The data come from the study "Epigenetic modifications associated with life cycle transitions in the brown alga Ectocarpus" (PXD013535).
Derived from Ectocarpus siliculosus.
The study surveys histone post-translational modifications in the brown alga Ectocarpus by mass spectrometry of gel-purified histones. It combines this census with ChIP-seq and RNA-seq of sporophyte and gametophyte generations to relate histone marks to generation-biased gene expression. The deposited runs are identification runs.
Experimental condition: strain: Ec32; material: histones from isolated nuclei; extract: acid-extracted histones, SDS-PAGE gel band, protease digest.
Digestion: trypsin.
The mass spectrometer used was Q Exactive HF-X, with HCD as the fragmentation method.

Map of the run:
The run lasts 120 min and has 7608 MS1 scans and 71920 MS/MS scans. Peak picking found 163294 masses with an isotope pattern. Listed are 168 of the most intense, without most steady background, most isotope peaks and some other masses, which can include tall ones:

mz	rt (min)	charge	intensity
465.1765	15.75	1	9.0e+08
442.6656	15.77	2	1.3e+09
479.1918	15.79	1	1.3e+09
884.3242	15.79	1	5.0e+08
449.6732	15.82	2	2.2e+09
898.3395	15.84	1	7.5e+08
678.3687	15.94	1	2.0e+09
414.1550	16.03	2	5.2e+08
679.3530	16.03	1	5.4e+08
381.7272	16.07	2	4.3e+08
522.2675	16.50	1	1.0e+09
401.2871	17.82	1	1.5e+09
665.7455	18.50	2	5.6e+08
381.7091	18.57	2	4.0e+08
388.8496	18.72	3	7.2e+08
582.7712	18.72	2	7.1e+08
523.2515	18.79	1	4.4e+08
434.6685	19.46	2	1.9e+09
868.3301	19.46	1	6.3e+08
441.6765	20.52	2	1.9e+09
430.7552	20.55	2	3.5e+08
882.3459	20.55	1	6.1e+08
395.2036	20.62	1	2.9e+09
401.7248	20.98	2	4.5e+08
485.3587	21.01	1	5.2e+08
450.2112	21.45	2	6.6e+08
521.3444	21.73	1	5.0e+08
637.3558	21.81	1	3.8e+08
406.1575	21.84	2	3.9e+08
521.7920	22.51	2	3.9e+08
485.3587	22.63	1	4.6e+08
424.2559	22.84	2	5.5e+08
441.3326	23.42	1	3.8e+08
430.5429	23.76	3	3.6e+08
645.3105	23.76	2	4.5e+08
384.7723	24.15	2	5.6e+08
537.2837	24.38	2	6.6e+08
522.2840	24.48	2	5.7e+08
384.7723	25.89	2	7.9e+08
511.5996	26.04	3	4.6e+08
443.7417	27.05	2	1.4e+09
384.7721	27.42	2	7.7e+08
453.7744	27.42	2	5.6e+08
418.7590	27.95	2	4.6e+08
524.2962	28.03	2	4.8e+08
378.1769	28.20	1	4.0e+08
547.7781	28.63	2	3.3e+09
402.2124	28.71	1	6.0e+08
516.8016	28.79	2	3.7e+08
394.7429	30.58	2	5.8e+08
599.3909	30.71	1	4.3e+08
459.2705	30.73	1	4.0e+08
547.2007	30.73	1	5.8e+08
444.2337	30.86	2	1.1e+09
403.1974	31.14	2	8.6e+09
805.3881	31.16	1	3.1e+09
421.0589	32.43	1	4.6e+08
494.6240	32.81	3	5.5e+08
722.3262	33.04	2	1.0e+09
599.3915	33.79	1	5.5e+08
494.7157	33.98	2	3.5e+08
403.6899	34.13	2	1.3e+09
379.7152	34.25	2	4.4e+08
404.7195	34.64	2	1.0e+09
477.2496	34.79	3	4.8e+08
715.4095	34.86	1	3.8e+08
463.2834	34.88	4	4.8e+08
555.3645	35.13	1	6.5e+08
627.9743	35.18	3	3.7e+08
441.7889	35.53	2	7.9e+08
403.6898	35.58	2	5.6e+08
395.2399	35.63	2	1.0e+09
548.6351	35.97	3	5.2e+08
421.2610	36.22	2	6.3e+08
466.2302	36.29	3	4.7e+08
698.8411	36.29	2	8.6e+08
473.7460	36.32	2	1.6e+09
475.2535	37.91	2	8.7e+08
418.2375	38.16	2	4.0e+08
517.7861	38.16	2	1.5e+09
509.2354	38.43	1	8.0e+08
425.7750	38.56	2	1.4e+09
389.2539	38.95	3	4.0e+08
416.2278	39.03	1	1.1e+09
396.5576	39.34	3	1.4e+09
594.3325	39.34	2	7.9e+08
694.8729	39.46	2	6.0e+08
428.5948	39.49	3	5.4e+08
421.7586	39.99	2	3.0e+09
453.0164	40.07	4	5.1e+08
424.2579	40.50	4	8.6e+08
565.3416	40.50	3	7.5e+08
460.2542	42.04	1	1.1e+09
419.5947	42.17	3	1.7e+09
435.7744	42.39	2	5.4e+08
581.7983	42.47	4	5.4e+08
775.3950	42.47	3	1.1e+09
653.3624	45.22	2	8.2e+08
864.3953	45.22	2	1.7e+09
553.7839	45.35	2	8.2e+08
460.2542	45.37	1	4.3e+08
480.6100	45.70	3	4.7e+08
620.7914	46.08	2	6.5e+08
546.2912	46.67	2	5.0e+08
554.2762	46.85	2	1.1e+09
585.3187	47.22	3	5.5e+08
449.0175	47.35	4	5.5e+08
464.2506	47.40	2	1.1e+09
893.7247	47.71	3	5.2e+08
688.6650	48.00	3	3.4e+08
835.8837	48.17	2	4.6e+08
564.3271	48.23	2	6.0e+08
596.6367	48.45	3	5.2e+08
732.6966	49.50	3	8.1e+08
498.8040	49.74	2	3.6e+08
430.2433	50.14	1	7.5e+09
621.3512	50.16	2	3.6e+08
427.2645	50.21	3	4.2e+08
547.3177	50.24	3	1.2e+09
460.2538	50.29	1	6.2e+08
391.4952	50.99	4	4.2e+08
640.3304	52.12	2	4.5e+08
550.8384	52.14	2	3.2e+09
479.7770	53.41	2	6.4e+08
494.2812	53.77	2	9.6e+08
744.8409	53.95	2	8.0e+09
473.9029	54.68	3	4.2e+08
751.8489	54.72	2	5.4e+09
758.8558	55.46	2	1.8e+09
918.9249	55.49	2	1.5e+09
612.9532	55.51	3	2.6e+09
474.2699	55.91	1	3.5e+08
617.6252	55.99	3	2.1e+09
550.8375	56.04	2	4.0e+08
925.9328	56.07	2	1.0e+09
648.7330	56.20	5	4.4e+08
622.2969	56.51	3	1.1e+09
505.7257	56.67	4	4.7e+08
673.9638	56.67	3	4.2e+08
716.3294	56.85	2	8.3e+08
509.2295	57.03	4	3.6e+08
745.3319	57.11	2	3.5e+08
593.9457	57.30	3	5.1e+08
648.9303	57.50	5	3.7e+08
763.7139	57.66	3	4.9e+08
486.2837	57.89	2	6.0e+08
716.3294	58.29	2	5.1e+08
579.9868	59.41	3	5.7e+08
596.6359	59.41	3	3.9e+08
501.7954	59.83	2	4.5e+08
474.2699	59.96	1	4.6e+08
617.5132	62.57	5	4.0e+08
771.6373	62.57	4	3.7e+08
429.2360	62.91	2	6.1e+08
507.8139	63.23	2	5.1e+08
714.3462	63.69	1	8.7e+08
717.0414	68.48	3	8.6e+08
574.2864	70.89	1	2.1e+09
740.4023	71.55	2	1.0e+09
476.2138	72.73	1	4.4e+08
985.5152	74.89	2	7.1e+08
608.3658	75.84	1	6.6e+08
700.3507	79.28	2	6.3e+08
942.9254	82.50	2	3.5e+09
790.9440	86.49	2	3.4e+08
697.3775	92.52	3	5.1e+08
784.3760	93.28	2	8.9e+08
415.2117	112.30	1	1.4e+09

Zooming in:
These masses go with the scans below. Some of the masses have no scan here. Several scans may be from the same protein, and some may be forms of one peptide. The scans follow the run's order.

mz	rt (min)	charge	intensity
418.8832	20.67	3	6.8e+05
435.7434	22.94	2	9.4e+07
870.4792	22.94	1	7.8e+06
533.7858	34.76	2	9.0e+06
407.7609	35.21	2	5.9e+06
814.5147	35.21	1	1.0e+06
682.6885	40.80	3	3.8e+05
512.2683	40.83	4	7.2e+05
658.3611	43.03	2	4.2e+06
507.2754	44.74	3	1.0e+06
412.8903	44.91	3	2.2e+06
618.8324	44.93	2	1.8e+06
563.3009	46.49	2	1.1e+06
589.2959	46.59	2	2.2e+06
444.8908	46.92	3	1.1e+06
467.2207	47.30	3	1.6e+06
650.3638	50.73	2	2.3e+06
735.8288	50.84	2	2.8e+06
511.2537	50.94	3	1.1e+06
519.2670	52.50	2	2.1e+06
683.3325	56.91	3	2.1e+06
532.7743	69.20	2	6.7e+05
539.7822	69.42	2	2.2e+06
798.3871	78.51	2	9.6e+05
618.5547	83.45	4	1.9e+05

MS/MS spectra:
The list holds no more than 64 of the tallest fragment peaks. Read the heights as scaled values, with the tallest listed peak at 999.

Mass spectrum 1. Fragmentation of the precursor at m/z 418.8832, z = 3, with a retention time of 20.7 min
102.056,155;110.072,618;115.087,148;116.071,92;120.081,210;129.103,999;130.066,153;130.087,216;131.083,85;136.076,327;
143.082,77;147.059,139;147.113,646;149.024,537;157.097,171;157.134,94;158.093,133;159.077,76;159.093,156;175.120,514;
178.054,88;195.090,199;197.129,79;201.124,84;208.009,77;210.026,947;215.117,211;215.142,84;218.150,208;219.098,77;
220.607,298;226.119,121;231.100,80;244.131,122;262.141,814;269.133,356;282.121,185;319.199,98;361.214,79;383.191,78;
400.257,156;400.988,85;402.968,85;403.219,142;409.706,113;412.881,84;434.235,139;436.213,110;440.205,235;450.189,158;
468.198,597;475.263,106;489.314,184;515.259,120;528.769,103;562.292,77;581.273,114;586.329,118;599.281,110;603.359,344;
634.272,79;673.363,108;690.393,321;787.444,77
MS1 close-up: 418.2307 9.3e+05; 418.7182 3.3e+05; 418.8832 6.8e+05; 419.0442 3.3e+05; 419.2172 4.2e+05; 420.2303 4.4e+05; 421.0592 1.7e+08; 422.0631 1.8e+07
Proposed peptides:
1. HGSWPSNSVRK - 0.99
Source protein: RHD3b, RHD3/Sey1 family GTPase involved in the ER-to-Golgi traffic (RHD3b, D7FSH8)
Explained peaks: imm(H) 110.07; y1-H2O 129.10; y1-NH3 130.09; y1 147.11; imm(W) 159.09; b2 195.09; b3 282.12; precursor-H2O³⁺ 412.88; a4 440.21; b4-H2O 450.19; b4 468.20; y4 489.31; y5-NH3 586.33; y5 603.36; b6-H2O 634.27; y6-NH3 673.36; y6 690.39; y7 787.44

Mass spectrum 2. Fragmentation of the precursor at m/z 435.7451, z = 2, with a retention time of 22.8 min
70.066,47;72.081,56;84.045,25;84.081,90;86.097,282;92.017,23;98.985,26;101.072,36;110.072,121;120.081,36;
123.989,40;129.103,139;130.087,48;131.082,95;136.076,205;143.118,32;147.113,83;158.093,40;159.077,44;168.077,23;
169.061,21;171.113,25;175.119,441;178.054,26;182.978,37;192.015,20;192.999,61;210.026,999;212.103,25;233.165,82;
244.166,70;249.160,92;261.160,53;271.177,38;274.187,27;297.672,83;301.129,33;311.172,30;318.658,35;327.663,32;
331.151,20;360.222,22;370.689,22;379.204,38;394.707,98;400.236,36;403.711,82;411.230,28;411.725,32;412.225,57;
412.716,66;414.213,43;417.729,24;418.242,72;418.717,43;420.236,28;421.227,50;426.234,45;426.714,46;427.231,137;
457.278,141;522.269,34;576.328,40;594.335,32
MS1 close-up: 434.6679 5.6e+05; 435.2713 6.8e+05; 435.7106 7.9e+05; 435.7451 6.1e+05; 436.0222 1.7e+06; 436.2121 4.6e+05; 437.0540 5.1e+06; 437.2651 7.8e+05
Proposed peptides:
1. IYHPNVK - 0.99
Source protein: E2 ubiquitin-conjugating enzyme (Esi_0092_0089, D7G8X7)
Explained peaks: imm(P) 70.07; imm(V) 72.08; imm(K-NH3) 84.08; imm(L/I) 86.10; imm(H) 110.07; y1-H2O 129.10; y1-NH3 130.09; imm(Y) 136.08; y1 147.11; a2 249.16; y5²⁺ 297.67; int PNV 311.17; y3 360.22; y6-NH3²⁺ 370.69; y6²⁺ 379.20; b3 414.21; precursor-NH3²⁺ 427.23; y4 457.28; y5 594.34

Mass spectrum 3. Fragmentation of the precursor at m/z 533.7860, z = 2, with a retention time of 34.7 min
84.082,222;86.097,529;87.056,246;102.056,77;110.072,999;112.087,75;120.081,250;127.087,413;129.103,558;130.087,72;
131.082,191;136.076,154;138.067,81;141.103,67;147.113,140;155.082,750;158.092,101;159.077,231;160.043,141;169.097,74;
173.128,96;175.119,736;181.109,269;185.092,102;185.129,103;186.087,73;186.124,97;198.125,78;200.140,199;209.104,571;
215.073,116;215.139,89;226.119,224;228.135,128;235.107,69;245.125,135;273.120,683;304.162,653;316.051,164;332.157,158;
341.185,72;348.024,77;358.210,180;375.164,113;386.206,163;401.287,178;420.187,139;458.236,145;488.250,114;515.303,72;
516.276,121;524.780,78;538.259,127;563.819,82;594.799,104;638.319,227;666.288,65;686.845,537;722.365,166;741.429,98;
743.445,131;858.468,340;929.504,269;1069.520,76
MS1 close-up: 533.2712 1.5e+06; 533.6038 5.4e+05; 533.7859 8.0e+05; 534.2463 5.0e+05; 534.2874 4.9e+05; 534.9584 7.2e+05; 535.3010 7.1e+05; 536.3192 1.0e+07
Proposed peptides:
1. HADQVDLLR - 0.99
Source protein: RHD3b, RHD3/Sey1 family GTPase involved in the ER-to-Golgi traffic (RHD3b, D7FSH8)
Explained peaks: imm(L/I) 86.10; imm(H) 110.07; imm(R-NH3) 112.09; y1-NH3 158.09; y1 175.12; a2 181.11; b2 209.10; y3 401.29; precursor-H2O²⁺ 524.78; b6 666.29; y6 743.45; y7 858.47; y8 929.50

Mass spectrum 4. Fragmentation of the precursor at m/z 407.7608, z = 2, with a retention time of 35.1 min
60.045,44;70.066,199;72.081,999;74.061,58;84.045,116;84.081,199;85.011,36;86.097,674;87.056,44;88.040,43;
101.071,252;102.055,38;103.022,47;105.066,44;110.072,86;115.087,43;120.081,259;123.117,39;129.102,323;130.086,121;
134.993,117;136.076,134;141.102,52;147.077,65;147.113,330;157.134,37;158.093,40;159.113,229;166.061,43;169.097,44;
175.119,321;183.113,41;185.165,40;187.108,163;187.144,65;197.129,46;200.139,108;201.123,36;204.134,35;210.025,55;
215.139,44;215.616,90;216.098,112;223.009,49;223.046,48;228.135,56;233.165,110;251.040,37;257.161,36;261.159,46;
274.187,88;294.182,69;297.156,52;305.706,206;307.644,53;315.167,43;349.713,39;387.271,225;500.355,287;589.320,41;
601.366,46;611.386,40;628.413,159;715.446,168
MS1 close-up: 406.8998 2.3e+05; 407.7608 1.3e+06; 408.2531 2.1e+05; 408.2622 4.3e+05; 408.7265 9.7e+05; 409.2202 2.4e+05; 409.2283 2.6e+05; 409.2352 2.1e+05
Proposed peptides:
1. VSQILVR - 0.99
Source protein: RHD3b, RHD3/Sey1 family GTPase involved in the ER-to-Golgi traffic (RHD3b, D7FSH8)
Explained peaks: imm(S) 60.05; imm(V) 72.08; imm(Q-NH3) 84.05; imm(L/I) 86.10; imm(Q) 101.07; y1-NH3 158.09; a2 159.11; b2-H2O 169.10; y1 175.12; b2 187.11; int SQ 216.10; y2-NH3 257.16; y2 274.19; b3-H2O 297.16; b3 315.17; y6-NH3²⁺ 349.71; y3 387.27; y4 500.36; y5-NH3 611.39; y5 628.41; y6 715.45

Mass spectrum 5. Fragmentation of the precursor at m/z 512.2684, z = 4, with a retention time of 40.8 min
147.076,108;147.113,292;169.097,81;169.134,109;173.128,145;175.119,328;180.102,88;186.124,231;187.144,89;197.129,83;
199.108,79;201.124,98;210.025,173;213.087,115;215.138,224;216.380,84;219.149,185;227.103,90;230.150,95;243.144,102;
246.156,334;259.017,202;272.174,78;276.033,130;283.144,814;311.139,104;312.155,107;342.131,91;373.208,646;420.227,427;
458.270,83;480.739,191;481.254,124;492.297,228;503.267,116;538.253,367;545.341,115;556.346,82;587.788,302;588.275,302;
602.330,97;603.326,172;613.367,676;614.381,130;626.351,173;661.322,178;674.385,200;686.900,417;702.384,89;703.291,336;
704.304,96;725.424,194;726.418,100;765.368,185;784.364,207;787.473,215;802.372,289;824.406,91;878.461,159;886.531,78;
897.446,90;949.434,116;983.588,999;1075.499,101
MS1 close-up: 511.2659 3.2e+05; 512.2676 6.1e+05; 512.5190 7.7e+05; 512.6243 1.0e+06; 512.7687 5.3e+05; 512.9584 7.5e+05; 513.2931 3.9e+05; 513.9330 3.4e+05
Proposed peptides:
1. LTKAPDVFVDGTTRGDPEK - 0.90
Source protein: RHD3b, RHD3/Sey1 family GTPase involved in the ER-to-Golgi traffic (RHD3b, D7FSH8)
Explained peaks: y1 147.11; a2 187.14; b2-H2O 197.13; b2 215.14; int PDV 312.16; int DPE 342.13; y3 373.21; y9²⁺ 480.74; y10²⁺ 538.25; y11²⁺ 587.79; b6 626.35; y12²⁺ 661.32; b7 725.42; y10 1075.50

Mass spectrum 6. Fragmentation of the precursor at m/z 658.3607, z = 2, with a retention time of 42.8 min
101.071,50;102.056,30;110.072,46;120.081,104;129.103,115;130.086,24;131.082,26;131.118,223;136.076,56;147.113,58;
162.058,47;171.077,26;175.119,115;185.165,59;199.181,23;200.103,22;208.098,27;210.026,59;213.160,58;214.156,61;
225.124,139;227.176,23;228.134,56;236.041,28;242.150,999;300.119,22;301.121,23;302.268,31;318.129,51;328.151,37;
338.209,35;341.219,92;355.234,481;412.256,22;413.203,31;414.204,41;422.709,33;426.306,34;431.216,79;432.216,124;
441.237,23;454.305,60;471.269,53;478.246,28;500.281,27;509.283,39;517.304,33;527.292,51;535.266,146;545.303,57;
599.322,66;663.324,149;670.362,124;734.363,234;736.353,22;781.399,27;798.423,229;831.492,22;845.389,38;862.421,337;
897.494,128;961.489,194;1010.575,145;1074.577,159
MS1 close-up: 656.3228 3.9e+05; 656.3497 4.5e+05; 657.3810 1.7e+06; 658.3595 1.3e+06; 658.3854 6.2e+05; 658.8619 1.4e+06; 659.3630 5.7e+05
Proposed peptides:
1. LQLVQAQGGM[Oxidation]VR - 0.99
Source protein: RHD3b, RHD3/Sey1 family GTPase involved in the ER-to-Golgi traffic (RHD3b, D7FSH8)
Explained peaks: imm(Q) 101.07; y1 175.12; int LV-CO 185.17; int QA 200.10; int LV 213.16; a2 214.16; b2-NH3 225.12; int VQ 228.13; b2 242.15; b3-NH3 338.21; int QLV 341.22; b3 355.23; int LVQA 412.26; a4 426.31; b4 454.31; y5-CH4SO 471.27; y4 478.25; y5 535.27; y6-CH4SO 599.32; y6 663.32; y7-CH4SO 670.36; y7 734.36; y8-CH4SO 798.42; y8-NH3 845.39; y8 862.42; y9-CH4SO 897.49; y9 961.49; y10-CH4SO 1010.58; y10 1074.58

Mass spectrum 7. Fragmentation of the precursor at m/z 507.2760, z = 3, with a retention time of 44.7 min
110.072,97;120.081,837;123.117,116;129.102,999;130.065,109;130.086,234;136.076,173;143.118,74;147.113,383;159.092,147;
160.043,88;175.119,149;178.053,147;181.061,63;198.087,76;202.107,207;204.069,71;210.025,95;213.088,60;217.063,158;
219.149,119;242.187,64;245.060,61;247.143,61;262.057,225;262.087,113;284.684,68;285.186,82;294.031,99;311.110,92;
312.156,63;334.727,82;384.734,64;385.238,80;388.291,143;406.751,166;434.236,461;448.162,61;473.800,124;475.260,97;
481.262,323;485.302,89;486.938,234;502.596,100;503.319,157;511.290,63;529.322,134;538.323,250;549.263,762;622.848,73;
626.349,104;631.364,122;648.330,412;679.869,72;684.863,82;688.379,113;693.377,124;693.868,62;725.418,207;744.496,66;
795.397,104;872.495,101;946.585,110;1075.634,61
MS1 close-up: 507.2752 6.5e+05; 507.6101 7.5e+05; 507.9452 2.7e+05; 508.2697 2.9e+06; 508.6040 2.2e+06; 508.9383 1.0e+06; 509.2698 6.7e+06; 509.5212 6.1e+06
Compared with scan 5, the neutral mass is about 526.24 Da lighter. Recurring here: scan 5's b6 and b7. Moved by the same mass: that scan's y10 to 549.26 (y5 here).
Proposed peptides:
1. LTKAPDVFVDGTTR - 0.90
Source protein: RHD3b, RHD3/Sey1 family GTPase involved in the ER-to-Golgi traffic (RHD3b, D7FSH8)
Explained peaks: imm(F) 120.08; y1 175.12; int PDV 312.16; y4 434.24; y5 549.26; b6 626.35; y6 648.33; b7 725.42; y7 795.40; b8 872.50
Probably co-isolated: M[Oxidation]NWETTLKDLKK (3+), giving y1 147.11; b2 262.09; y3 388.29; b3 448.16; y4 503.32; y6 744.50; y9 1075.63

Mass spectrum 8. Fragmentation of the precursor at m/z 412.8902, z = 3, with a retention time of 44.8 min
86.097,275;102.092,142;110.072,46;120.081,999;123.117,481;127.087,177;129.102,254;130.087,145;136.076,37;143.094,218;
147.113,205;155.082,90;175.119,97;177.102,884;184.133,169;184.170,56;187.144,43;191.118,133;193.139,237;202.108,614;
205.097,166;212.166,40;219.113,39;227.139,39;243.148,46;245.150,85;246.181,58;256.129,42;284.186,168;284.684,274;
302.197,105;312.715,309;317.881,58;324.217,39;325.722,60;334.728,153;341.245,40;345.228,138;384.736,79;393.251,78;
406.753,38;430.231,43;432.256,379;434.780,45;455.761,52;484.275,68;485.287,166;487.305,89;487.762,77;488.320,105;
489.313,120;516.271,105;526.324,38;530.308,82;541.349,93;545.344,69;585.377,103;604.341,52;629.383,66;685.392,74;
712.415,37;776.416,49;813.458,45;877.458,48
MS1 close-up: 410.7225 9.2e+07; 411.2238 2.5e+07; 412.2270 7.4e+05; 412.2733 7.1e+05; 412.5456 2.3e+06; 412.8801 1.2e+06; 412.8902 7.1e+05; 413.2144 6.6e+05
Proposed peptides:
1. AKFDETLSGLR - 0.90
Source protein: RHD3b, RHD3/Sey1 family GTPase involved in the ER-to-Golgi traffic (RHD3b, D7FSH8)
Explained peaks: imm(L/I) 86.10; imm(F) 120.08; y1 175.12; y3 345.23; y4 432.26; y5 545.34
Probably co-isolated: GFGPTM[Oxidation]VHFVK (3+), giving y1 147.11; b2 205.10; y2 246.18; y3 393.25; y4 530.31; y6 776.42; y7 877.46

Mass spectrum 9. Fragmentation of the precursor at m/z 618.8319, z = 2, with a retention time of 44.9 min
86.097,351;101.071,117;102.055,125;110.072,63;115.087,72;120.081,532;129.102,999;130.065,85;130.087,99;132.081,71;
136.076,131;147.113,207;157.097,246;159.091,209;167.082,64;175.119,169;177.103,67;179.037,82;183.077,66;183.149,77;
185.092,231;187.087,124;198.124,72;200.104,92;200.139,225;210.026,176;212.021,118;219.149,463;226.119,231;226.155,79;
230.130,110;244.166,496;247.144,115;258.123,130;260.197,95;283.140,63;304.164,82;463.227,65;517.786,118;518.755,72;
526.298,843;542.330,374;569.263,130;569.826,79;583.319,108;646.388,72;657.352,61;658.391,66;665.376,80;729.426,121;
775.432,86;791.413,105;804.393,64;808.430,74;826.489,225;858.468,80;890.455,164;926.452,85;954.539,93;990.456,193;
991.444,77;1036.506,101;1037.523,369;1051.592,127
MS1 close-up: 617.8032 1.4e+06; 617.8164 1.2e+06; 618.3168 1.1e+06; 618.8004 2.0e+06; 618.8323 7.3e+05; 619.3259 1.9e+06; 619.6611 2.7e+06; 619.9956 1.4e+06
Proposed peptides:
1. AKFDETLSGLR - 0.99
Source protein: RHD3b, RHD3/Sey1 family GTPase involved in the ER-to-Golgi traffic (RHD3b, D7FSH8)
Explained peaks: imm(L/I) 86.10; imm(E) 102.06; imm(F) 120.08; y1 175.12; b2 200.14; y10²⁺ 583.32; y6 646.39; y7 775.43; y8 890.46; y9 1037.52

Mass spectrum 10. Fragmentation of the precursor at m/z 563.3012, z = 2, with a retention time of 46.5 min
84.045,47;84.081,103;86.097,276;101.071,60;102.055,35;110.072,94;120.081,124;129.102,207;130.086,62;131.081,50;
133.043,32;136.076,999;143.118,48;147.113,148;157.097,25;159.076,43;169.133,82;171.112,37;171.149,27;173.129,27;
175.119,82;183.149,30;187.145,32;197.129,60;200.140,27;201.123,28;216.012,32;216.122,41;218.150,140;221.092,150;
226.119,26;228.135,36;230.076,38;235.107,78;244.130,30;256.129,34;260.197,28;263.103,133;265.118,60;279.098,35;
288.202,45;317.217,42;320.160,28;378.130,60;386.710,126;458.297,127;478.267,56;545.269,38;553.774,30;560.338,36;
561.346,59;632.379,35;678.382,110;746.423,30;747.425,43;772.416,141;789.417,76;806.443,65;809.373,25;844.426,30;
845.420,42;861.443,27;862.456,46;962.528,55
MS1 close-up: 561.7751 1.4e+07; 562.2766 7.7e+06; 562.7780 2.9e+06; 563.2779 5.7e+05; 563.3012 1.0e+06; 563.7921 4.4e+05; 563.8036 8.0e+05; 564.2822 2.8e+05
Proposed peptides:
1. YGVQGYPTIK - 0.99
Source protein: Thioredoxin domain-containing protein (Esi_0538_0003, D8LPV4)
Explained peaks: imm(Q-NH3) 84.05; imm(K-NH3) 84.08; imm(L/I) 86.10; imm(Q) 101.07; y1-H2O 129.10; y1-NH3 130.09; imm(Y) 136.08; y1 147.11; int GV 157.10; int VQ-CO 200.14; b2 221.09; int VQ 228.14; y2 260.20; b3 320.16; y4 458.30; y6 678.38; y7-NH3 789.42; y7 806.44; y9 962.53

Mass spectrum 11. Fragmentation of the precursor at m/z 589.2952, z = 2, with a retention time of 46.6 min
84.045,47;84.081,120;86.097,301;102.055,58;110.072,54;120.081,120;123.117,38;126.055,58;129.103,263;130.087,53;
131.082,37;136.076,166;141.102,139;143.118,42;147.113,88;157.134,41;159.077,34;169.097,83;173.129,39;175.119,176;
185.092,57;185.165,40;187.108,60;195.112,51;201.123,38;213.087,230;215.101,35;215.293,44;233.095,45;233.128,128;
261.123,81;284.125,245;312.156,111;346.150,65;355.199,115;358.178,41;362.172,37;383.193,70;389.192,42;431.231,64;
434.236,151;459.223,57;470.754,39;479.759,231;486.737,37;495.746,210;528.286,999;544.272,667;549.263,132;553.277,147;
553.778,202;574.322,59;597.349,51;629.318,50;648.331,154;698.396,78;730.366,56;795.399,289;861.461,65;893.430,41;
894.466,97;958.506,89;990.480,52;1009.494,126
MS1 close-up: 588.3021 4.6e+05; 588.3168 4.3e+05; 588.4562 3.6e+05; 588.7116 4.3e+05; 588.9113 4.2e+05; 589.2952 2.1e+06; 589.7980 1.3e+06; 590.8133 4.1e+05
Relative to scan 7, this peptide measures about 342.23 Da lighter. Shared peaks include scan 7's y1, y4, y5, y6 and y7. Shifted by that mass: that scan's b6 to 284.13 (b3 here), b7 to 383.19 (b4 here).
Proposed peptides:
1. APDVFVDGTTR - 0.99
Source protein: RHD3b, RHD3/Sey1 family GTPase involved in the ER-to-Golgi traffic (RHD3b, D7FSH8)
Explained peaks: imm(F) 120.08; a2 141.10; b2 169.10; y1 175.12; b3 284.13; int PDV 312.16; a4 355.20; int DVF 362.17; b4 383.19; y4 434.24; int PDVF 459.22; y5 549.26; y10²⁺ 553.78; y6 648.33; y7 795.40; y8 894.47; y9 1009.49

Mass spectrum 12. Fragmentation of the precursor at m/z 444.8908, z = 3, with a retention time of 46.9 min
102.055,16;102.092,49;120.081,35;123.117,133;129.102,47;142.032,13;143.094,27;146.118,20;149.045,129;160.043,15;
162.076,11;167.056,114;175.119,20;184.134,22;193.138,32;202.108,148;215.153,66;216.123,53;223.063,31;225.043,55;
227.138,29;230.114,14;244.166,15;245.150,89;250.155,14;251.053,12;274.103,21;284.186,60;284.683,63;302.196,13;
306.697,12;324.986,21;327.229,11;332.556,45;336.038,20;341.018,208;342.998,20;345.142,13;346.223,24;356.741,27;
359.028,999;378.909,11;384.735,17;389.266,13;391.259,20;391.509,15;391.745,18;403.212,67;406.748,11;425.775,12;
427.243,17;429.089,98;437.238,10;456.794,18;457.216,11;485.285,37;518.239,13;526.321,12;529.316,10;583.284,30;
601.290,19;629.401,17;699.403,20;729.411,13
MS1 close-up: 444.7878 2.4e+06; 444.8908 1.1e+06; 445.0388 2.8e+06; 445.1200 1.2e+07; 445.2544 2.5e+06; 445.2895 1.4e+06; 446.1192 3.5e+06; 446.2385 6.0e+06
Proposed peptides:
1. ESRLDLTDPMR - 0.90
Source protein: RHD3b, RHD3/Sey1 family GTPase involved in the ER-to-Golgi traffic (RHD3b, D7FSH8)
Explained peaks: a1 102.06; y1 175.12; y3²⁺ 202.11; y3 403.21; b8-NH3²⁺ 457.22; y4 518.24; b5-H2O 583.28; b5 601.29

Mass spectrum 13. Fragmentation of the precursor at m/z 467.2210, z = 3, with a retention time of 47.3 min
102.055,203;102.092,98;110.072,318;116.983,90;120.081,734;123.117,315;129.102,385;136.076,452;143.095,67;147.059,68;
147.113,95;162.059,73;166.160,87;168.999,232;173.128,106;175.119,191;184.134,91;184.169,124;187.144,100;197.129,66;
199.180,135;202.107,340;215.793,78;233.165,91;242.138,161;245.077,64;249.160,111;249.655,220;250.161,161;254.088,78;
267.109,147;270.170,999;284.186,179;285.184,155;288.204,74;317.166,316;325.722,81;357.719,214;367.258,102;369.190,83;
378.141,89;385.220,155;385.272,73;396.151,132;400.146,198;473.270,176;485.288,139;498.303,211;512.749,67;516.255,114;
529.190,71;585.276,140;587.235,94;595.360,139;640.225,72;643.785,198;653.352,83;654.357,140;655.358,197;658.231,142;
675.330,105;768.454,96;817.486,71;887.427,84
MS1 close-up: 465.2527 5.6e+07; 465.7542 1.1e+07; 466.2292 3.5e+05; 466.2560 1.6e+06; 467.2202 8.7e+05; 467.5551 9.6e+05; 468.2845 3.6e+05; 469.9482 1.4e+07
Proposed peptides:
1. LLRDPFEEHED - 0.99
Source protein: Protein PsbN (psbN, D1J720)
Explained peaks: imm(E) 102.06; imm(H) 110.07; imm(F) 120.08; a2 199.18; y2-H2O 245.08; b4²⁺ 249.66; int RDP 369.19; int EEH-H2O 378.14; int LRD 385.22; int EEH 396.15; y3 400.15; b4 498.30; int RDPF 516.26; y4 529.19; b5 595.36; y5-H2O 640.23; y10²⁺ 643.79; y5 658.23

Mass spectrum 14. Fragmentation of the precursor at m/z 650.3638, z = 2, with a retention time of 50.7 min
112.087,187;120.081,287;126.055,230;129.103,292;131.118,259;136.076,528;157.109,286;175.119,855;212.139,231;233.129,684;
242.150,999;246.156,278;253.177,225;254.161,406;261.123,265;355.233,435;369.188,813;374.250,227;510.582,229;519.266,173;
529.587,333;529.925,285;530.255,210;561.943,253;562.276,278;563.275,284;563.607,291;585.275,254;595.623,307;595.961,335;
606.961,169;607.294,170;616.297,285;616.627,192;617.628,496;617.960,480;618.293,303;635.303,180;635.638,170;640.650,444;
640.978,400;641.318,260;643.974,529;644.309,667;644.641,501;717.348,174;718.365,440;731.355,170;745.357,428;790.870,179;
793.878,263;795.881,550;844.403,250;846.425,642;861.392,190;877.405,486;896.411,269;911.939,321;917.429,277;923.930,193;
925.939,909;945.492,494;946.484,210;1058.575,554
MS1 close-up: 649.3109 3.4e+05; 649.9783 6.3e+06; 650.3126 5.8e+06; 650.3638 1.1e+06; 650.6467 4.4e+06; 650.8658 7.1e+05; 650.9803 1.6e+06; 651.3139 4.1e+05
Against scan 6, this peptide measures about 15.99 Da lighter. Shared peaks include scan 6's b2, b3 and y1. Moved by the same mass: that scan's y5 to 519.27, y7 to 718.37, y8 to 846.43, y9 to 945.49, y10 to 1058.58.
Proposed peptides:
1. LQLVQAQGGMVR - 0.99
Source protein: RHD3b, RHD3/Sey1 family GTPase involved in the ER-to-Golgi traffic (RHD3b, D7FSH8)
Explained peaks: imm(R-NH3) 112.09; y1-H2O 157.11; y1 175.12; b2 242.15; b3 355.23; y5 519.27; y7 718.37; y8 846.43; y9 945.49; y10 1058.58

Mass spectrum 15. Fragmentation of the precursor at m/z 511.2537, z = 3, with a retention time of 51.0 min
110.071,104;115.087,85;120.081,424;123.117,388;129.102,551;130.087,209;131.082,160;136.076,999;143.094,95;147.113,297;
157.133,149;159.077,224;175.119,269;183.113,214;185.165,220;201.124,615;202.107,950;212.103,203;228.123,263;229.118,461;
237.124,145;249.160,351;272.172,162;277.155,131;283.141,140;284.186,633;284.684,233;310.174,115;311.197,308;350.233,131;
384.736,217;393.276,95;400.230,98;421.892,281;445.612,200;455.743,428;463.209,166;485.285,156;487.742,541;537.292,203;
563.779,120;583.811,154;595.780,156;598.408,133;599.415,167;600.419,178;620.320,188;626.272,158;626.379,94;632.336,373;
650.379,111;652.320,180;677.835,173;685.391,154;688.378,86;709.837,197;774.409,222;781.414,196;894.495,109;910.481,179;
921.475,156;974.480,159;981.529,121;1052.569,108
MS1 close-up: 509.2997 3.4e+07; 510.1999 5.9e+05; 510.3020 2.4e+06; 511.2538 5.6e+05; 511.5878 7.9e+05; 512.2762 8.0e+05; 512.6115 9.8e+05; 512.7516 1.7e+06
Proposed peptides:
1. LDLTDPM[Oxidation]RYTYK - 0.95
Source protein: RHD3b, RHD3/Sey1 family GTPase involved in the ER-to-Golgi traffic (RHD3b, D7FSH8)
Explained peaks: y1-H2O 129.10; y1-NH3 130.09; imm(Y) 136.08; y1 147.11; a2 201.12; b2 229.12; y2 310.17; y7-CH4SO²⁺ 455.74; y7²⁺ 487.74; y9-CH4SO²⁺ 563.78; y9²⁺ 595.78; y10-CH4SO²⁺ 620.32; y10²⁺ 652.32; y11-CH4SO²⁺ 677.84; y11²⁺ 709.84; y7-CH4SO 910.48; y7 974.48

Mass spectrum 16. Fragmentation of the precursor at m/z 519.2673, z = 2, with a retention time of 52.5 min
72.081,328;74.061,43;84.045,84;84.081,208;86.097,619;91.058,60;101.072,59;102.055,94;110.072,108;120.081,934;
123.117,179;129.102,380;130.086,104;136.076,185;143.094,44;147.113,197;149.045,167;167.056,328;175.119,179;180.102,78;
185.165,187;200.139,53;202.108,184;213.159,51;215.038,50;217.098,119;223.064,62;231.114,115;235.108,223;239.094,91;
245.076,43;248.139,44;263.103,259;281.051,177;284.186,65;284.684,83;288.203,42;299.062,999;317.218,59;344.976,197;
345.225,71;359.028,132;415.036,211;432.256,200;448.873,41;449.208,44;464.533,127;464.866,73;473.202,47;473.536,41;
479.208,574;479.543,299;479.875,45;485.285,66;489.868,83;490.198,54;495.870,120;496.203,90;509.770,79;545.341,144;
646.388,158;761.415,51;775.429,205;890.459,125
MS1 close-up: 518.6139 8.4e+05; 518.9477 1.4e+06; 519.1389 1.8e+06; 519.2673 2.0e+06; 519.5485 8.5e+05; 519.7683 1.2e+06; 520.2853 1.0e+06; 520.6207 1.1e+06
Against scan 8, the neutral mass is about 199.13 Da lighter. Shared peaks include scan 8's y1, y3, y4 and y5.
Proposed peptides:
1. FDETLSGLR - 0.99
Source protein: RHD3b, RHD3/Sey1 family GTPase involved in the ER-to-Golgi traffic (RHD3b, D7FSH8)
Explained peaks: imm(T) 74.06; imm(E-H2O) 84.05; imm(L/I) 86.10; imm(E) 102.06; imm(F) 120.08; y1 175.12; a2 235.11; b2 263.10; y2 288.20; y3 345.23; y4 432.26; y5 545.34; y6 646.39; y7 775.43; y8 890.46

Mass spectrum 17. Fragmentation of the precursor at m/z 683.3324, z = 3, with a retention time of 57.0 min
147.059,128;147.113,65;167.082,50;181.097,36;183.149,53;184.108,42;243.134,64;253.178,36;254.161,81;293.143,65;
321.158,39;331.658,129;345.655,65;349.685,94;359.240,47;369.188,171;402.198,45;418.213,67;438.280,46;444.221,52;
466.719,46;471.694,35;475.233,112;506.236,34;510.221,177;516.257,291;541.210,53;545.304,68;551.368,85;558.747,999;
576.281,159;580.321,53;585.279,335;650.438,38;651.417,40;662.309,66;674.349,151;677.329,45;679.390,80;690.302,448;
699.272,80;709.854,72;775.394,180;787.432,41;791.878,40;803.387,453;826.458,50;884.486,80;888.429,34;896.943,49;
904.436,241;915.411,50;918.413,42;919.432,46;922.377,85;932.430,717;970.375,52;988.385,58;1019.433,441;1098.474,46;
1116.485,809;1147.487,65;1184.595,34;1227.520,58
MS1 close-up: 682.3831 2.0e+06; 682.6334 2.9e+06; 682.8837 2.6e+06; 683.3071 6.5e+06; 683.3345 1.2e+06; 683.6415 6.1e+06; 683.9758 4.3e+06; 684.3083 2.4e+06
Proposed peptides:
1. QMLQEPHADNPLEADIAR - 0.90
Source protein: E2 ubiquitin-conjugating enzyme (Esi_0092_0089, D7G8X7)
Explained peaks: y3 359.24; y5 545.30; y6 674.35; precursor-H2O³⁺ 677.33; y13²⁺ 709.85; y7 787.43; y8 884.49; b8-NH3 918.41; b10-NH3 1147.49; y11 1184.60

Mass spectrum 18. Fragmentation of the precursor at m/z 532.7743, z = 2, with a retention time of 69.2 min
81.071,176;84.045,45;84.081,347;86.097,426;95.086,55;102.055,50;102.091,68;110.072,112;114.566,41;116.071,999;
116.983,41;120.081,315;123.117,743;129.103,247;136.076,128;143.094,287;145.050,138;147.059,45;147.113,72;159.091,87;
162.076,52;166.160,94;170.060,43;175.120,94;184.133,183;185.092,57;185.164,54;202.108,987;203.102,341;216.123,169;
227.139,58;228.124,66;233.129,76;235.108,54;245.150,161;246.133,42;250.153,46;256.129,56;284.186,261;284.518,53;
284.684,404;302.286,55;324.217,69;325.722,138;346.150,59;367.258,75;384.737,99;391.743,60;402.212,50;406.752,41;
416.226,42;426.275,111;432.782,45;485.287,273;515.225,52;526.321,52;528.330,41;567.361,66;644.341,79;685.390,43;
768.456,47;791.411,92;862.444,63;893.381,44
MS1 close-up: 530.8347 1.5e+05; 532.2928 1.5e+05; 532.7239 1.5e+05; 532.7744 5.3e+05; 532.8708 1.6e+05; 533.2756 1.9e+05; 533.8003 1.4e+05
Proposed peptides:
1. KWTLDFASP - 0.99
Source protein: E2 ubiquitin-conjugating enzyme (Esi_0092_0089, D7G8X7)
Explained peaks: imm(K-NH3) 84.08; imm(L/I) 86.10; y1 116.07; imm(F) 120.08; imm(W) 159.09; y2-H2O 185.09; y2 203.10; y3-H2O 256.13; b3 416.23; b5 644.34; b6 791.41; b7 862.44

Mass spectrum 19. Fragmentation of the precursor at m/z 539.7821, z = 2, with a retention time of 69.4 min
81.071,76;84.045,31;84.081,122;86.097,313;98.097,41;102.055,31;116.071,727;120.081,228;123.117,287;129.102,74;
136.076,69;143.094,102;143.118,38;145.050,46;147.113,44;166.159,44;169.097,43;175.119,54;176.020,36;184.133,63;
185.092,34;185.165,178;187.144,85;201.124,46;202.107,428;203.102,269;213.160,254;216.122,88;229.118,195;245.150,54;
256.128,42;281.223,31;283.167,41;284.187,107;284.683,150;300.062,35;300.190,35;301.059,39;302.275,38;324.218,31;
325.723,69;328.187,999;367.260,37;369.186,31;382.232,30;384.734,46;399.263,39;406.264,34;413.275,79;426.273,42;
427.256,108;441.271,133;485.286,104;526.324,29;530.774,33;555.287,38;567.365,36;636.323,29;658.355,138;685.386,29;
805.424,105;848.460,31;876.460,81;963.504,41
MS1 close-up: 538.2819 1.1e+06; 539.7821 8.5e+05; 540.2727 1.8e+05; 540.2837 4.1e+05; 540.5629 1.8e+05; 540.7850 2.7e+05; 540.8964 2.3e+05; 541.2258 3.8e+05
Compared with scan 18, this peptide measures about 14.02 Da heavier. The peaks in common include scan 18's y1 and y2. Moved by the same mass: scan 18's b5 to 658.36, b6 to 805.42, b7 to 876.46.
Proposed peptides:
1. K[Methyl]WTLDFASP - 0.99
Source protein: E2 ubiquitin-conjugating enzyme (Esi_0092_0089, D7G8X7)
Explained peaks: imm(L/I) 86.10; y1 116.07; imm(F) 120.08; y2-H2O 185.09; y2 203.10; y3-H2O 256.13; precursor-H2O²⁺ 530.77; b5 658.36; b6 805.42; a7 848.46; b7 876.46

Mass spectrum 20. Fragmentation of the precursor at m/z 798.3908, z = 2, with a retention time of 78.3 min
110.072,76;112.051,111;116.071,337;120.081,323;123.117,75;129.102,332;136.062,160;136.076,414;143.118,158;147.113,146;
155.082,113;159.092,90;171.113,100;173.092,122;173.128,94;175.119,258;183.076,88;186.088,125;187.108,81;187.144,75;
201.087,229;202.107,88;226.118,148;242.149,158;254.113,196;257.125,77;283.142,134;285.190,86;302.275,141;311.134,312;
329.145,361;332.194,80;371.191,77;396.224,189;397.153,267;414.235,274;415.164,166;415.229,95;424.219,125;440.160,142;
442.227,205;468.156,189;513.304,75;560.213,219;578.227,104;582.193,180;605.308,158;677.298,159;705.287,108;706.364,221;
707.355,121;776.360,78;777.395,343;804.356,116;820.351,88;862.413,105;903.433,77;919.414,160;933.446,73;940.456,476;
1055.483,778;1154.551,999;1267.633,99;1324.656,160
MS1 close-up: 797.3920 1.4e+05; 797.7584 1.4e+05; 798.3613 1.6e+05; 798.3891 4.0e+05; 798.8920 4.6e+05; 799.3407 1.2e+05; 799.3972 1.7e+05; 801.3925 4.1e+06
Proposed peptides:
1. EAAGIVDYATGMLER - 0.99
Source protein: Thioredoxin domain-containing protein (Esi_0538_0003, D8LPV4)
Explained peaks: imm(Y) 136.08; int GI-CO 143.12; int GI 171.11; a2 173.09; y1 175.12; b2-H2O 183.08; b2 201.09; int AGI 242.15; b3-H2O 254.11; b4-H2O 311.13; b4 329.15; a5 414.24; b5-H2O 424.22; b5 442.23; y5 605.31; y7 777.40; y8 940.46; y9 1055.48; y10 1154.55; y11 1267.63; y12 1324.66

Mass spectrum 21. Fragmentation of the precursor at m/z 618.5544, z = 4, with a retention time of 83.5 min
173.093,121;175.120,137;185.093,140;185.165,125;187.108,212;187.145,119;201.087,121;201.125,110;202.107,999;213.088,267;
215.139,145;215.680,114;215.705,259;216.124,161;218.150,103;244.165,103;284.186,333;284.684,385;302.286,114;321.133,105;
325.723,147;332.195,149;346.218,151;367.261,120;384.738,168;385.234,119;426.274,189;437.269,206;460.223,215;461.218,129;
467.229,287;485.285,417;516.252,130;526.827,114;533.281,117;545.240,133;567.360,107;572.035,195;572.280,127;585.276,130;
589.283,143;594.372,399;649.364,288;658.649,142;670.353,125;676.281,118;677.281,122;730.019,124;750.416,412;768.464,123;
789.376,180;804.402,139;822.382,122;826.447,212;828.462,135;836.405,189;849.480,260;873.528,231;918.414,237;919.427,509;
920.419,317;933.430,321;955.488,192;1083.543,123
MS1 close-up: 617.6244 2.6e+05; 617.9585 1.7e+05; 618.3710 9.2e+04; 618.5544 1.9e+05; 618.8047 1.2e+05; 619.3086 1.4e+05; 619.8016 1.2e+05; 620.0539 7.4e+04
Proposed peptides:
1. VSPDVGKQM[Oxidation]MDAIQEADKFFAK - 0.45
2. VSPDVGKQMM[Oxidation]DAIQEADKFFAK - 0.45
Source protein: RHD3b, RHD3/Sey1 family GTPase involved in the ER-to-Golgi traffic (RHD3b, D7FSH8)
Explained peaks, taking the likeliest candidate: b2 187.11; y2-NH3 201.13; y2 218.15; y17³⁺ 658.65; y19³⁺ 730.02; y14-NH3²⁺ 822.38; y7 826.45; y8 955.49; y9 1083.54

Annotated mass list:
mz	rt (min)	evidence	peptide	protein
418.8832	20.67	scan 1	HGSWPSNSVRK	RHD3b
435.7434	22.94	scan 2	IYHPNVK	E2 ubiquitin-conjugating enzyme (D7G8X7)
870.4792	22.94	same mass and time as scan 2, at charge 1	IYHPNVK	E2 ubiquitin-conjugating enzyme (D7G8X7)
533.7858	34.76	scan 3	HADQVDLLR	RHD3b
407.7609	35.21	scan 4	VSQILVR	RHD3b
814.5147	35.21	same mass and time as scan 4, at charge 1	VSQILVR	RHD3b
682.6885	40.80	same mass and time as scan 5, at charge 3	LTKAPDVFVDGTTRGDPEK	RHD3b
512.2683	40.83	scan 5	LTKAPDVFVDGTTRGDPEK	RHD3b
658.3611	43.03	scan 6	LQLVQAQGGM[Oxidation]VR	RHD3b
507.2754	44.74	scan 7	LTKAPDVFVDGTTR	RHD3b
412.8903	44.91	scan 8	AKFDETLSGLR	RHD3b
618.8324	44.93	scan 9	AKFDETLSGLR	RHD3b
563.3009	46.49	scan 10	YGVQGYPTIK	Thioredoxin domain-containing protein (D8LPV4)
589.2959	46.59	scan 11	APDVFVDGTTR	RHD3b
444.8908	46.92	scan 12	ESRLDLTDPMR	RHD3b
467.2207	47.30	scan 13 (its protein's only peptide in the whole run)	LLRDPFEEHED	psbN (rests on one peptide)
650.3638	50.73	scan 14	LQLVQAQGGMVR	RHD3b
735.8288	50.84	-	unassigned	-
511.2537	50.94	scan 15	LDLTDPM[Oxidation]RYTYK	RHD3b
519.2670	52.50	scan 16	FDETLSGLR	RHD3b
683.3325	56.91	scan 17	QMLQEPHADNPLEADIAR	E2 ubiquitin-conjugating enzyme (D7G8X7)
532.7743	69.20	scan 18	KWTLDFASP	E2 ubiquitin-conjugating enzyme (D7G8X7)
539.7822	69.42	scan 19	K[Methyl]WTLDFASP	E2 ubiquitin-conjugating enzyme (D7G8X7)
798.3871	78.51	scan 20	EAAGIVDYATGMLER	Thioredoxin domain-containing protein (D8LPV4)
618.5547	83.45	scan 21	VSPDVGKQM[Oxidation]MDAIQEADKFFAK (site uncertain)	RHD3b

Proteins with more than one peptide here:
- Scans 1, 3, 4, 5, 6, 7, 8, 9, 11, 12, 14, 15, 16 and 21: 12 peptides of RHD3b, RHD3/Sey1 family GTPase involved in the ER-to-Golgi traffic (RHD3b, D7FSH8). These scans cover residues 356-364, 369-401, 410-420, 434-445, 470-484, 525-531 and 537-555 of its 565 residues.
- Scans 2, 17, 18 and 19: 3 peptides of E2 ubiquitin-conjugating enzyme (Esi_0092_0089, D7G8X7). These scans cover residues 72-78, 108-125 and 140-148 of its 148 residues.
- Scans 10 and 20: 2 peptides of Thioredoxin domain-containing protein (Esi_0538_0003, D8LPV4). These scans cover residues 78-87 and 105-119 of its 287 residues.